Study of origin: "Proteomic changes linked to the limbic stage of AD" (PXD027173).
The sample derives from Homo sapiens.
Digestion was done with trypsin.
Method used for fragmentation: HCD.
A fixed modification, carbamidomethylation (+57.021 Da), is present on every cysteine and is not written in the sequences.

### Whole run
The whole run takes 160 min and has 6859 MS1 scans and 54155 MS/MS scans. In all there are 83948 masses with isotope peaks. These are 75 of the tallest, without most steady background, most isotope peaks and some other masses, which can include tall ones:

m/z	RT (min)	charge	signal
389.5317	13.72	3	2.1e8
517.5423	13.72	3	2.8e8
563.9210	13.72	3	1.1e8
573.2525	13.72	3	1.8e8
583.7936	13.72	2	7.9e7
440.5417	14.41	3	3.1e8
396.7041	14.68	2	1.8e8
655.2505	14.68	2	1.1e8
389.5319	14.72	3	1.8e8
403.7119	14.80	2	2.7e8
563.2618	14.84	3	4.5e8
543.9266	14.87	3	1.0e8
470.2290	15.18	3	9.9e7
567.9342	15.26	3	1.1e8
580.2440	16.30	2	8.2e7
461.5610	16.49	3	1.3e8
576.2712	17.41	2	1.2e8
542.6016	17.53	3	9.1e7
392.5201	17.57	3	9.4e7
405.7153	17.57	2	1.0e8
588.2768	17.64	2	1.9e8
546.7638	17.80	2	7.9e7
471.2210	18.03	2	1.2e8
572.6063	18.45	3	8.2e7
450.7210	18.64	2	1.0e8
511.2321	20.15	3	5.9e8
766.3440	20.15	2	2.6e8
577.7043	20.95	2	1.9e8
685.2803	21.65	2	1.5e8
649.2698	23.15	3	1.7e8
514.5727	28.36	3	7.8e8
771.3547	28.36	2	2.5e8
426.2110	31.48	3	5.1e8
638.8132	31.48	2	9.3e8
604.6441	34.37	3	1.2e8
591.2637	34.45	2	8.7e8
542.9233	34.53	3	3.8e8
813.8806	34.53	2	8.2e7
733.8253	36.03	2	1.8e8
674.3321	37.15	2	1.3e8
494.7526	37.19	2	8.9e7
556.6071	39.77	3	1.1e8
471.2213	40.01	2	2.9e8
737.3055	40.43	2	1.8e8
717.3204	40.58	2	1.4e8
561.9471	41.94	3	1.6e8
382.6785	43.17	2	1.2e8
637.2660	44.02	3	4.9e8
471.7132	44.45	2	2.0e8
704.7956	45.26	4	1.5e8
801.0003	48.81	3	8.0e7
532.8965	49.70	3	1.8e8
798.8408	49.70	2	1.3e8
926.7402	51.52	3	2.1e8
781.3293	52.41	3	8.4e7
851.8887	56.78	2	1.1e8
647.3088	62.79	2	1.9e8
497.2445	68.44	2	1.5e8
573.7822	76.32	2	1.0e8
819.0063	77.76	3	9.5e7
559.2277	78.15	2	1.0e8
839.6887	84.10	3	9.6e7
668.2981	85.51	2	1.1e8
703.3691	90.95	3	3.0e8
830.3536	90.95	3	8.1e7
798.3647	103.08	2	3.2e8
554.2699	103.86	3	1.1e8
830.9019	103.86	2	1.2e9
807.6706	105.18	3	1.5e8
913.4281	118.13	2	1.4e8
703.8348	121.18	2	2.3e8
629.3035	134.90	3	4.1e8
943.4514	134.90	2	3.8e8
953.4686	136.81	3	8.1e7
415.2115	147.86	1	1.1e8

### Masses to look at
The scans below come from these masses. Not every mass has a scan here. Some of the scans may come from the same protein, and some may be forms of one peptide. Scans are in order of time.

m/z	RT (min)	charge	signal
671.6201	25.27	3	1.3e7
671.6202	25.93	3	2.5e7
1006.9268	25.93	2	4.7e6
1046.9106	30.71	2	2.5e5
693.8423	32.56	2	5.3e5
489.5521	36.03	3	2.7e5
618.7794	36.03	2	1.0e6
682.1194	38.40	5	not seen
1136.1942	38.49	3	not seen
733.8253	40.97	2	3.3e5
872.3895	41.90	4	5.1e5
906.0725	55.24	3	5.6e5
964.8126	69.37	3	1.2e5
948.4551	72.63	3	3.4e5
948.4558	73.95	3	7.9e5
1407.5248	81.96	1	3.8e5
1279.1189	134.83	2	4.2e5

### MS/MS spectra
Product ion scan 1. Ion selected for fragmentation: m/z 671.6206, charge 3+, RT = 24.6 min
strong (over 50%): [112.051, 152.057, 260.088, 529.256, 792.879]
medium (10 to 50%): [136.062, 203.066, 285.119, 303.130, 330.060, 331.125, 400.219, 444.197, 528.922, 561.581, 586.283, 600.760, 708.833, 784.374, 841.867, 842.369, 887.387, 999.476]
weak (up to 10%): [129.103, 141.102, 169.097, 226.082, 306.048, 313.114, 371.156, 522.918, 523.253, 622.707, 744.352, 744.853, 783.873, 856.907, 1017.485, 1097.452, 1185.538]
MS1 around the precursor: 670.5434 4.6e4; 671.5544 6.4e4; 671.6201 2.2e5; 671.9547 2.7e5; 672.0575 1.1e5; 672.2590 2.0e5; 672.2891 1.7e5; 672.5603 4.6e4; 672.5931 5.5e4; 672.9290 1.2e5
ID: SDGAPASDSKPGSSEAAPS(+79.97)SK - low / SDGAPASDSKPGSSEAAPSS(+79.97)K - very low
Protein: Brain acid soluble protein 1 (BASP1, P80723)
Marked peaks, assuming the first: [(792.879, "y(17)-H3PO4^2"), (260.088, "b(3)"), (842.369, "y(17)^2 isotope"), (331.125, "b(4)"), (841.867, "y(17)^2"), (303.130, "a(4)"), (285.119, "y(5)^2"), (203.066, "b(2)"), (400.219, "y(4)-H3PO4"), (708.833, "y(15)-H3PO4^2"), (999.476, "y(11)-H3PO4"), (586.283, "int. PASDSK"), (129.103, "y(1)-H2O"), (313.114, "b(4)-H2O"), (1097.452, "y(11)"), (744.853, "y(16)-H3PO4^2 isotope"), (744.352, "y(16)-H3PO4^2"), (371.156, "int. PASD"), (856.907, "y(19)-H3PO4^2")]

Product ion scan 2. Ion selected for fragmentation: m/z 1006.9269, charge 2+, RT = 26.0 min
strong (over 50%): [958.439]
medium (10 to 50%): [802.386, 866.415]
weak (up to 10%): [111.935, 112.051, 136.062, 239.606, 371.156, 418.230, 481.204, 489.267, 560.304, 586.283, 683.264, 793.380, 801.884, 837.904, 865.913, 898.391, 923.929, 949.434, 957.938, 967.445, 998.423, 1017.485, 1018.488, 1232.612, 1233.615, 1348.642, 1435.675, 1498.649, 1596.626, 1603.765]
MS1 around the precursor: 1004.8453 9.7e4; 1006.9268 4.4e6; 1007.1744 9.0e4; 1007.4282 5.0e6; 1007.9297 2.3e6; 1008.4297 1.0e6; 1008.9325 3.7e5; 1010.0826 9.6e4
ID: S(+79.97)DGAPASDSKPGSSEAAPSSK - high
Protein: Brain acid soluble protein 1 (BASP1, P80723)
Marked peaks: [(418.230, "y(4)"), (1018.488, "y(11) isotope"), (1017.485, "y(11)"), (801.884, "y(17)^2"), (1232.612, "y(13)"), (489.267, "y(5)"), (865.913, "y(19)^2"), (898.391, "b(10)-H3PO4"), (957.938, "parent-H3PO4^2"), (481.204, "b(6)-H3PO4"), (683.264, "b(8)-H3PO4"), (560.304, "y(6)")]

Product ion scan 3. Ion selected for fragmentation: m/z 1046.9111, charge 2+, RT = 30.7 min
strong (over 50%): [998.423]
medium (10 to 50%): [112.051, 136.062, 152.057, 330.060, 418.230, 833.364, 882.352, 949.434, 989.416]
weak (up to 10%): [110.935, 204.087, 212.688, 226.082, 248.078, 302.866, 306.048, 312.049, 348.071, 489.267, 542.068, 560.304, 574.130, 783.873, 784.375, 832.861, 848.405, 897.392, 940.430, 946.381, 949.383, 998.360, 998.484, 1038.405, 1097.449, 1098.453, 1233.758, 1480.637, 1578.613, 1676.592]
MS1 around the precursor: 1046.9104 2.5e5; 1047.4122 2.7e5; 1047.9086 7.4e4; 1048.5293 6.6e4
ID: S(+79.97)DGAPASDSKPGSS(+79.97)EAAPSSK - very low / S(+79.97)DGAPASDSKPGS(+79.97)SEAAPSSK - very low / SDGAPASDS(+79.97)KPGSS(+79.97)EAAPSSK - very low / SDGAPASDS(+79.97)KPGS(+79.97)SEAAPSSK - very low
Protein: Brain acid soluble protein 1 (BASP1, P80723), if the peptide is right
Marked peaks, assuming the first: [(418.230, "y(4)"), (833.364, "y(17)-NH3^2"), (897.392, "y(19)-NH3^2"), (489.267, "y(5)"), (832.861, "y(17)-H2O^2"), (1038.405, "parent-NH3^2"), (560.304, "y(6)"), (1097.449, "y(11)")]

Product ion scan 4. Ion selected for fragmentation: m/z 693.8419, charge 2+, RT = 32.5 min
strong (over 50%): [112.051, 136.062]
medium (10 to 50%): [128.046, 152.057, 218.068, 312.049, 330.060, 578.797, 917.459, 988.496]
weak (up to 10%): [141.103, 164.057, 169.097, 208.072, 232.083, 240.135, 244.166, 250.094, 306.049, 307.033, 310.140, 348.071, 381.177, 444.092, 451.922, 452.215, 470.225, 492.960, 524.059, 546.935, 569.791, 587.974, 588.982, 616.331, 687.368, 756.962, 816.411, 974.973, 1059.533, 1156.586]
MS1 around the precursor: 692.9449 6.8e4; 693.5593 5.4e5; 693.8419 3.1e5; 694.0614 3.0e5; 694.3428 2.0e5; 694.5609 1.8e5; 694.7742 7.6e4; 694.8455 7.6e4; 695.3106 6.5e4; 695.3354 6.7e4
ID: ETPAATEAPSSTPK - very high
Protein: Brain acid soluble protein 1 (BASP1, P80723)
Marked peaks: [(578.797, "y(12)^2"), (917.459, "y(9)"), (988.496, "y(10)"), (616.331, "y(6)"), (569.791, "y(12)-H2O^2"), (816.411, "y(8)"), (240.135, "int. PAA"), (1156.586, "y(12)"), (687.368, "y(7)"), (1059.533, "y(11)"), (381.177, "b(4)-H2O"), (470.225, "b(5)"), (310.140, "b(3)-H2O"), (244.166, "y(2)"), (452.215, "b(5)-H2O")]

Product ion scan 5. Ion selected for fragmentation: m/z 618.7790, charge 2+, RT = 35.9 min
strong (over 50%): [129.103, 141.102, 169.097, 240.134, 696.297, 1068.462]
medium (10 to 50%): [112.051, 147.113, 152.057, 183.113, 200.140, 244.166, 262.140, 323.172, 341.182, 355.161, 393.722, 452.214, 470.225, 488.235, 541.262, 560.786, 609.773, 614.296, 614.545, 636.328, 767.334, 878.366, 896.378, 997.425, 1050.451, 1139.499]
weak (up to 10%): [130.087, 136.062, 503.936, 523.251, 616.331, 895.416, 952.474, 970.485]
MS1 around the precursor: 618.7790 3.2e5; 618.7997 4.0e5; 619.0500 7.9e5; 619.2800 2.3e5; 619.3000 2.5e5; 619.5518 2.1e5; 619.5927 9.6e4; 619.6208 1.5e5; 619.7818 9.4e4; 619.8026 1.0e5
ID: PAATEAPSS(+79.97)TPK - low / PAATEAPS(+79.97)STPK - very low / PAATEAPSST(+79.97)PK - very low
Protein: Brain acid soluble protein 1 (BASP1, P80723)
Marked peaks, assuming the first: [(169.097, "b(2)"), (240.134, "b(3)"), (141.102, "a(2)"), (696.297, "y(6)"), (129.103, "y(1)-H2O"), (1068.462, "y(10)"), (997.425, "y(9)"), (767.334, "y(7)"), (244.166, "y(2)"), (1139.499, "y(11)"), (609.773, "parent-H2O^2"), (878.366, "y(8)-H2O"), (341.182, "b(4)"), (470.225, "b(5)"), (896.378, "y(8)"), (541.262, "b(6)"), (323.172, "b(4)-H2O"), (147.113, "y(1)"), (452.214, "b(5)-H2O"), (1050.451, "y(10)-H2O"), (130.087, "y(1)-NH3"), (895.416, "b(10)-H3PO4"), (523.251, "b(6)-H2O"), (970.485, "y(10)-H3PO4")]

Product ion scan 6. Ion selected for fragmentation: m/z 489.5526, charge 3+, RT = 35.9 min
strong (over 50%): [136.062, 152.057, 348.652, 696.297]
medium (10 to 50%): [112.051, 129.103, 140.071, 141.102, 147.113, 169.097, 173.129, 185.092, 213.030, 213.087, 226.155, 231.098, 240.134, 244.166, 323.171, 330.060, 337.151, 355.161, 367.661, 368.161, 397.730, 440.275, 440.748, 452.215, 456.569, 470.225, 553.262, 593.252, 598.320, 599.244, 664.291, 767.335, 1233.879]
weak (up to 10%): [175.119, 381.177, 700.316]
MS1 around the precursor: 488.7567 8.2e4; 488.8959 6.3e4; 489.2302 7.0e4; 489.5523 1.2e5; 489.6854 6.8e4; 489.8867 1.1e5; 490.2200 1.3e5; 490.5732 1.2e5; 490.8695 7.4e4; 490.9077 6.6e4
Against scan 4, the neutral mass is about 79.97 Da heavier. The peaks in common include that scan's b(5) and y(2). Moved by the same mass: scan 4's y(6) to 696.297, y(7) to 767.335.
ID: ETPAATEAPSST(+79.97)PK - low / ETPAATEAPSS(+79.97)TPK - very low / ETPAATEAPS(+79.97)STPK - very low
Protein: Brain acid soluble protein 1 (BASP1, P80723)
Marked peaks, assuming the first: [(348.652, "y(6)^2"), (696.297, "y(6)"), (129.103, "y(1)-H2O"), (244.166, "y(2)"), (599.244, "y(5)"), (452.215, "b(5)-H2O"), (213.087, "b(2)-H2O"), (226.155, "y(2)-H2O"), (231.098, "b(2)"), (470.225, "b(5)"), (553.262, "b(6)-H2O"), (240.134, "int. PAA"), (767.335, "y(7)"), (598.320, "y(6)-H3PO4"), (147.113, "y(1)"), (381.177, "b(4)-H2O"), (700.316, "b(7)")]

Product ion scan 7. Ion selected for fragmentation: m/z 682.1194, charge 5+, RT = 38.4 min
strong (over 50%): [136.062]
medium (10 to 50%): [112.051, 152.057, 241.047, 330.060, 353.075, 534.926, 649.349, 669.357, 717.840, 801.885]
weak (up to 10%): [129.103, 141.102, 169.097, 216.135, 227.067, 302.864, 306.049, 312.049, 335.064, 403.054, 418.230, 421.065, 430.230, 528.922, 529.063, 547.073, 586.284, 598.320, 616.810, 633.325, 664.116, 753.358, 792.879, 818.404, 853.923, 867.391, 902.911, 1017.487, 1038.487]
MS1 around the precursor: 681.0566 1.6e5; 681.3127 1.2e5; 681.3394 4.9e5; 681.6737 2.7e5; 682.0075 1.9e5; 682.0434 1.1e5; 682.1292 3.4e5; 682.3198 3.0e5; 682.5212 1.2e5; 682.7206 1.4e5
Relative to scan 2, the neutral mass is about 1393.72 Da heavier. Shared peaks include scan 2's y(4), y(11) and y(17)^2.
ID: KTEAPAAPAAQETKS(+79.97)DGAPASDSKPGSSEAAPSSK - low / KTEAPAAPAAQET(+79.97)KSDGAPASDSKPGSSEAAPSSK - very low
Protein: Brain acid soluble protein 1 (BASP1, P80723)
Marked peaks, assuming the first: [(534.926, "y(17)^3"), (801.885, "y(17)^2"), (669.357, "b(7)"), (717.840, "y(15)^2"), (853.923, "b(18)-H3PO4^2"), (1017.487, "y(11)"), (753.358, "y(16)^2"), (902.911, "b(18)^2"), (867.391, "b(17)^2"), (129.103, "y(1)-H2O"), (418.230, "y(4)"), (598.320, "b(6)"), (818.404, "b(17)-H3PO4^2"), (616.810, "y(13)^2"), (430.230, "b(4)"), (586.284, "int. PASDSK"), (216.135, "y(2)-H2O"), (792.879, "y(17)-H2O^2")]

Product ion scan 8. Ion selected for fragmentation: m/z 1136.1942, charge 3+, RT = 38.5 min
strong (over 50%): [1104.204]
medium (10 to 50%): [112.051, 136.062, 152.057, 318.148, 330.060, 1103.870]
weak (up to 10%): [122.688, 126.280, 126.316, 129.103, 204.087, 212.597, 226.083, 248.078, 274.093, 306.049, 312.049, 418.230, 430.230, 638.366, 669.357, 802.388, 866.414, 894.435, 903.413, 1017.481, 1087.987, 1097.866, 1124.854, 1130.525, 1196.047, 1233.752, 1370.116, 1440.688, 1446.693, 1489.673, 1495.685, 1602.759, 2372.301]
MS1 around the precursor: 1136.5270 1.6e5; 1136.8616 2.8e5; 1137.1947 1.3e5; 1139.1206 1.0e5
ID: KTEAPAAPAAQETKS(+79.97)DGAPASDSKPGSSEAAPSSK - low / KTEAPAAPAAQET(+79.97)KSDGAPASDSKPGSSEAAPSSK - very low
Protein: Brain acid soluble protein 1 (BASP1, P80723), if the peptide is right
Marked peaks, assuming the first: [(1130.525, "parent-NH3^3"), (418.230, "y(4)"), (1017.481, "y(11)"), (430.230, "b(4)"), (669.357, "b(7)"), (129.103, "y(1)-H2O"), (903.413, "y(10)-NH3"), (1087.987, "b(22)^2"), (1602.759, "y(17)")]

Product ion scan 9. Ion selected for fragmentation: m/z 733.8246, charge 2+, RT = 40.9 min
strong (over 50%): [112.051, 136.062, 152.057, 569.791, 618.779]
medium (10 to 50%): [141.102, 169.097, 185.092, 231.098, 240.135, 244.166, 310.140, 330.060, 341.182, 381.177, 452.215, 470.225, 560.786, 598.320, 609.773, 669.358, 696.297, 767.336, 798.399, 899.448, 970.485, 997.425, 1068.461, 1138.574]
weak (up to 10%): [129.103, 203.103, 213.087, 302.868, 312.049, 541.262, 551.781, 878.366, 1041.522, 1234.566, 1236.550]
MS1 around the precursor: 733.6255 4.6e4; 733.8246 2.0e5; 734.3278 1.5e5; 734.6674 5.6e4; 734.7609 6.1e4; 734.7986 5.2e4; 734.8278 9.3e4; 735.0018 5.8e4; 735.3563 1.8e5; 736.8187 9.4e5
ID: ETPAATEAPSST(+79.97)PK - low / ETPAATEAPS(+79.97)STPK - very low / ETPAATEAPSS(+79.97)TPK - very low
Protein: Brain acid soluble protein 1 (BASP1, P80723)
Marked peaks, assuming the first: [(569.791, "y(12)-H3PO4^2"), (618.779, "y(12)^2"), (598.320, "y(6)-H3PO4"), (169.097, "int. PA"), (997.425, "y(9)"), (240.135, "int. PAA"), (1068.461, "y(10)"), (899.448, "y(9)-H3PO4"), (381.177, "b(4)-H2O"), (696.297, "y(6)"), (669.358, "y(7)-H3PO4"), (767.336, "y(7)"), (609.773, "y(12)-H2O^2"), (452.215, "b(5)-H2O"), (244.166, "y(2)"), (470.225, "b(5)"), (970.485, "y(10)-H3PO4"), (798.399, "y(8)-H3PO4"), (185.092, "int. PS"), (341.182, "int. TPAA"), (310.140, "b(3)-H2O"), (1138.574, "y(12)-H3PO4"), (231.098, "b(2)"), (141.102, "int. PA-CO"), (1236.550, "y(12)"), (203.103, "a(2)"), (878.366, "y(8)-H2O"), (213.087, "b(2)-H2O"), (129.103, "y(1)-H2O"), (541.262, "int. PAATEA"), (1041.522, "y(11)-H3PO4")]

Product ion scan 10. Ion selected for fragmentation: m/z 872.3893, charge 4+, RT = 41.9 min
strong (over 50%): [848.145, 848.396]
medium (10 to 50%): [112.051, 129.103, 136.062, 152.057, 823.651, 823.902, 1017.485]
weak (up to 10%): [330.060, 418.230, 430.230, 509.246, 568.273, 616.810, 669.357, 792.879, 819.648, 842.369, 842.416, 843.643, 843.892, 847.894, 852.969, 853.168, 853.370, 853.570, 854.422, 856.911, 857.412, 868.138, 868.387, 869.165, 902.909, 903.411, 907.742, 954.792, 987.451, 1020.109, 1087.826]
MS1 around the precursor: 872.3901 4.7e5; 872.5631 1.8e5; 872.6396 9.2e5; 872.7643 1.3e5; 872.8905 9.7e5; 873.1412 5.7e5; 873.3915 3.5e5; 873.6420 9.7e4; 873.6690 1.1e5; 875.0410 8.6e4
ID: KTEAPAAPAAQETKS(+79.97)DGAPAS(+79.97)DSKPGSSEAAPSSK - very low / KTEAPAAPAAQET(+79.97)KSDGAPAS(+79.97)DSKPGSSEAAPSSK - very low / KTEAPAAPAAQETKS(+79.97)DGAPASDS(+79.97)KPGSSEAAPSSK - very low
Protein: Brain acid soluble protein 1 (BASP1, P80723), if the peptide is right
Marked peaks, assuming the first: [(1017.485, "y(11)"), (129.103, "y(1)-H2O"), (792.879, "y(17)-H3PO4^2"), (903.411, "y(10)-NH3"), (430.230, "b(4)"), (616.810, "y(13)^2"), (669.357, "b(7)"), (868.387, "y(18)-H2O^2"), (418.230, "y(4)"), (868.138, "parent-NH3^4"), (509.246, "y(11)^2"), (857.412, "y(19)-H3PO4^2 isotope"), (902.909, "b(18)^2"), (847.894, "parent-H3PO4^4"), (856.911, "y(19)-H3PO4^2")]

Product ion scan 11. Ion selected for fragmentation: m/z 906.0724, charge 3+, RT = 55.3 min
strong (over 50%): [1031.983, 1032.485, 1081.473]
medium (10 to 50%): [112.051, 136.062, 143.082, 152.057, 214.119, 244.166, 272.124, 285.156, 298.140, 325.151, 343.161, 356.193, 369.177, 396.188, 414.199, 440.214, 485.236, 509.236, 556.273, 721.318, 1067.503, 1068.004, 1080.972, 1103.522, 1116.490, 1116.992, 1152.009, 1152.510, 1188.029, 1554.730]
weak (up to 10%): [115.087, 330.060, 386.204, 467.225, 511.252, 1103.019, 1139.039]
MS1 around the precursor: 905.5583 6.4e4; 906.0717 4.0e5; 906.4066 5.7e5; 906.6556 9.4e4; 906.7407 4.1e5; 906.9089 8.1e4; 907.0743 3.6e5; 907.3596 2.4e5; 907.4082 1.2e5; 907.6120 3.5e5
ID: AAEAAAAPAES(+79.97)AAPAAGEEPSKEEGEPK - low / AAEAAAAPAESAAPAAGEEPS(+79.97)KEEGEPK - very low
Protein: Brain acid soluble protein 1 (BASP1, P80723)
Marked peaks, assuming the first: [(1081.473, "y(21)^2 isotope"), (1032.485, "y(21)-H3PO4^2 isotope"), (1031.983, "y(21)-H3PO4^2"), (485.236, "b(6)"), (1080.972, "y(21)^2"), (414.199, "b(5)"), (343.161, "b(4)"), (272.124, "b(3)"), (556.273, "b(7)"), (1116.992, "y(22)^2 isotope"), (1152.510, "y(23)^2 isotope"), (1068.004, "y(22)-H3PO4^2 isotope"), (1554.730, "y(15)"), (1103.522, "y(23)-H3PO4^2 isotope"), (143.082, "b(2)"), (244.166, "y(2)"), (369.177, "int. APAE"), (298.140, "int. PAE"), (1067.503, "y(22)-H3PO4^2"), (396.188, "b(5)-H2O"), (285.156, "int. AAAA"), (1116.490, "y(22)^2"), (214.119, "int. AAA"), (1152.009, "y(23)^2"), (1188.029, "b(26)-H3PO4^2"), (325.151, "b(4)-H2O"), (1103.019, "y(23)-H3PO4^2"), (467.225, "b(6)-H2O"), (386.204, "a(5)"), (115.087, "a(2)")]

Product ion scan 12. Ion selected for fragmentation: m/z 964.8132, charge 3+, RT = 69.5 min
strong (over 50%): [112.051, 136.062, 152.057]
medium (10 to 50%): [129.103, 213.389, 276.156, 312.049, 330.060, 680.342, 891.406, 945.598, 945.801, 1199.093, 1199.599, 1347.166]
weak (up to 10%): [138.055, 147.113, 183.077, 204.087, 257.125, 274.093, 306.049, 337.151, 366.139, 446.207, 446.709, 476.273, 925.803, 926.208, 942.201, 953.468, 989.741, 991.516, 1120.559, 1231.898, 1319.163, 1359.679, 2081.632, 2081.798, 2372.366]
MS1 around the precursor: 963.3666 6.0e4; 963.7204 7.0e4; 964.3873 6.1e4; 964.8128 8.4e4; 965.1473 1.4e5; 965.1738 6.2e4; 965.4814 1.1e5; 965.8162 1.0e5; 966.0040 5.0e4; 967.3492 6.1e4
ID: AQGPAASAEEPKPVEAPAANSDQTVTVKE - high
Protein: Brain acid soluble protein 1 (BASP1, P80723)
Marked peaks: [(1199.599, "y(23)^2 isotope"), (1347.166, "y(27)^2"), (680.342, "y(13)^2"), (276.156, "y(2)"), (1199.093, "y(23)^2"), (183.077, "b(2)-NH3"), (476.273, "y(4)"), (1120.559, "y(10)"), (1359.679, "y(13)"), (257.125, "b(3)"), (337.151, "b(4)-NH3")]

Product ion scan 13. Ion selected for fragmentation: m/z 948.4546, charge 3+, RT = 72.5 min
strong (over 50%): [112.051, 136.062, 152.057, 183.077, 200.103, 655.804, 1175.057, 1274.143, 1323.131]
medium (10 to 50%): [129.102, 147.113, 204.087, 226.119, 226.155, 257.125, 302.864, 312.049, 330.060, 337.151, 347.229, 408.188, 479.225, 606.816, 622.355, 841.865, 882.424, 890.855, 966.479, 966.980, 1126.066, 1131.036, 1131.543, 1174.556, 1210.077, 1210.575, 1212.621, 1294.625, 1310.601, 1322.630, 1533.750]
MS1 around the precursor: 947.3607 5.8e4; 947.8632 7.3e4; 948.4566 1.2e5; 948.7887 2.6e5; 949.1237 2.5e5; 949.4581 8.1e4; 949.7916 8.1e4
Relative to scan 12, this peptide measures about 49.08 Da lighter. Recurring here: scan 12's b(3). Moved by the same mass, divided by the ion's charge: that scan's y(13) to 1310.601 (y(12) here), y(13)^2 to 655.804 (y(12)^2 here), y(23)^2 to 1174.556 (y(22)^2 here), y(27)^2 to 1322.630 (y(26)^2 here).
ID: AQGPAASAEEPKPVEAPAANS(+79.97)DQTVTVK - moderate / AQGPAASAEEPKPVEAPAANSDQT(+79.97)VTVK - very low
Protein: Brain acid soluble protein 1 (BASP1, P80723)
Marked peaks, assuming the first: [(1323.131, "y(26)^2 isotope"), (1175.057, "y(22)^2 isotope"), (655.804, "y(12)^2"), (200.103, "b(2)"), (183.077, "b(2)-NH3"), (966.980, "y(18)^2 isotope"), (408.188, "b(5)-NH3"), (347.229, "y(3)"), (1174.556, "y(22)^2"), (1210.575, "y(23)^2 isotope"), (1131.543, "y(21)^2 isotope"), (1322.630, "y(26)^2"), (1310.601, "y(12)"), (226.119, "int. GPA"), (257.125, "b(3)"), (147.113, "y(1)"), (966.479, "y(18)^2"), (226.155, "int. PK"), (1210.077, "y(23)^2"), (606.816, "y(12)-H3PO4^2"), (622.355, "int. PKPVEA"), (1131.036, "y(21)^2"), (337.151, "b(4)-NH3"), (1533.750, "b(16)"), (129.102, "y(1)-H2O"), (1212.621, "y(12)-H3PO4")]

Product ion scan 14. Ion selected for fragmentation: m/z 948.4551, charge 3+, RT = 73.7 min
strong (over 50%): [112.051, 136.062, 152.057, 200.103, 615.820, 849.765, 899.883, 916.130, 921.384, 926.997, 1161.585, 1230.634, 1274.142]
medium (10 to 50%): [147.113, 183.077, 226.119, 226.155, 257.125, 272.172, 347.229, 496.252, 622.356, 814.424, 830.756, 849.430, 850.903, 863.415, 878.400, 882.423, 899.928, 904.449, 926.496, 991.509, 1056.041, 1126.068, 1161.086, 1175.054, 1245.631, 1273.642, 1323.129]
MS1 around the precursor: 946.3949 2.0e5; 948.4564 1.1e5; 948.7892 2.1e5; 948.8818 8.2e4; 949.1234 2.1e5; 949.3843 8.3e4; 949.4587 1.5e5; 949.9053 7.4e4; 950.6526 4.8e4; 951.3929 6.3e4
ID: AQGPAAS(+79.97)AEEPKPVEAPAANSDQTVTVK - high
Protein: Brain acid soluble protein 1 (BASP1, P80723)
Marked peaks: [(615.820, "y(12)^2"), (1274.142, "y(26)-H3PO4^2 isotope"), (1230.634, "y(12)"), (200.103, "b(2)"), (1161.585, "y(23)-H3PO4^2 isotope"), (926.997, "y(18)^2 isotope"), (183.077, "b(2)-NH3"), (926.496, "y(18)^2"), (1273.642, "y(26)-H3PO4^2"), (991.509, "y(9)"), (1161.086, "y(23)-H3PO4^2"), (347.229, "y(3)"), (257.125, "b(3)"), (622.356, "int. PKPVEA"), (147.113, "y(1)"), (496.252, "b(6)"), (226.119, "int. GPA")]

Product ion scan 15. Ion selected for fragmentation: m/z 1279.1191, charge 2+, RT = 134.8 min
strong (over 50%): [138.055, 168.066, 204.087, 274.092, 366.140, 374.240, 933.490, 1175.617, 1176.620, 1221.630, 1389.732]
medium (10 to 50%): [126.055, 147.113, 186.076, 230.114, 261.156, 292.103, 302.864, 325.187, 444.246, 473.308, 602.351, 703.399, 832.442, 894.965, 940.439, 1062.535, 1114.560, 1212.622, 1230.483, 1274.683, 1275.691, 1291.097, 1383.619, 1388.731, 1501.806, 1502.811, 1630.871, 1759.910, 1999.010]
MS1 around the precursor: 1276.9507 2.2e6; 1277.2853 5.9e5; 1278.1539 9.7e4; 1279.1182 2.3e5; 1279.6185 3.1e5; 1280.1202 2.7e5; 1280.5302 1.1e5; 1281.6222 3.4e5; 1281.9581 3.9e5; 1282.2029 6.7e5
ID: LTQTS(+79.97)STEQLNVLETETEVLNK - very low / LTQTSS(+79.97)TEQLNVLETETEVLNK - very low / LTQTSST(+79.97)EQLNVLETETEVLNK - very low
Protein: WD repeat-containing protein 44 (WDR44, Q5JSH3)
Marked peaks, assuming the first: [(1176.620, "y(10) isotope"), (374.240, "y(3)"), (1175.617, "y(10)"), (933.490, "y(8)"), (1389.732, "y(12) isotope"), (1062.535, "y(9)"), (261.156, "y(2)"), (1388.731, "y(12)"), (473.308, "y(4)"), (703.399, "y(6)"), (444.246, "b(4)"), (1275.691, "y(11) isotope"), (1274.683, "y(11)"), (602.351, "y(5)"), (832.442, "y(7)"), (325.187, "b(3)-H2O"), (1501.806, "y(13)"), (147.113, "y(1)")]

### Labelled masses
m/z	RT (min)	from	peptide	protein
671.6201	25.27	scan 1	SDGAPASDSKPGSSEAAPS(+79.97)SK (site uncertain)	BASP1
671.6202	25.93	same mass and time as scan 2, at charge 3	S(+79.97)DGAPASDSKPGSSEAAPSSK	BASP1
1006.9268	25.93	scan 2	S(+79.97)DGAPASDSKPGSSEAAPSSK	BASP1
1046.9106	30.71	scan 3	S(+79.97)DGAPASDSKPGSS(+79.97)EAAPSSK (only a guess)	BASP1, if the peptide is right
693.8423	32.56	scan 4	ETPAATEAPSSTPK	BASP1
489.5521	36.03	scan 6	ETPAATEAPSST(+79.97)PK (site uncertain)	BASP1
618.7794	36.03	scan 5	PAATEAPSS(+79.97)TPK (site uncertain)	BASP1
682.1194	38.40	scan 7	KTEAPAAPAAQETKS(+79.97)DGAPASDSKPGSSEAAPSSK (site uncertain)	BASP1
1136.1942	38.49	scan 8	KTEAPAAPAAQETKS(+79.97)DGAPASDSKPGSSEAAPSSK (only a guess)	BASP1, if the peptide is right
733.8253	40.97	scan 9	ETPAATEAPSST(+79.97)PK (site uncertain)	BASP1
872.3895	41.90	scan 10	KTEAPAAPAAQETKS(+79.97)DGAPAS(+79.97)DSKPGSSEAAPSSK (only a guess)	BASP1, if the peptide is right
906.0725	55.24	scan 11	AAEAAAAPAES(+79.97)AAPAAGEEPSKEEGEPK (site uncertain)	BASP1
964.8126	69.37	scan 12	AQGPAASAEEPKPVEAPAANSDQTVTVKE	BASP1
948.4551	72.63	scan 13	AQGPAASAEEPKPVEAPAANS(+79.97)DQTVTVK (site uncertain)	BASP1
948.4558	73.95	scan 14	AQGPAAS(+79.97)AEEPKPVEAPAANSDQTVTVK	BASP1
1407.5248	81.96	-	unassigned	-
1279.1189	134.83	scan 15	LTQTS(+79.97)STEQLNVLETETEVLNK (site uncertain)	WDR44

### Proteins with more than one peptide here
- Scans 1, 2, 4, 5, 6, 7, 9, 11, 12, 13 and 14: 7 peptides of Brain acid soluble protein 1 (BASP1, P80723). These scans cover residues 122-227 of its 227 residues. Scans 3, 8 and 10 may belong here too.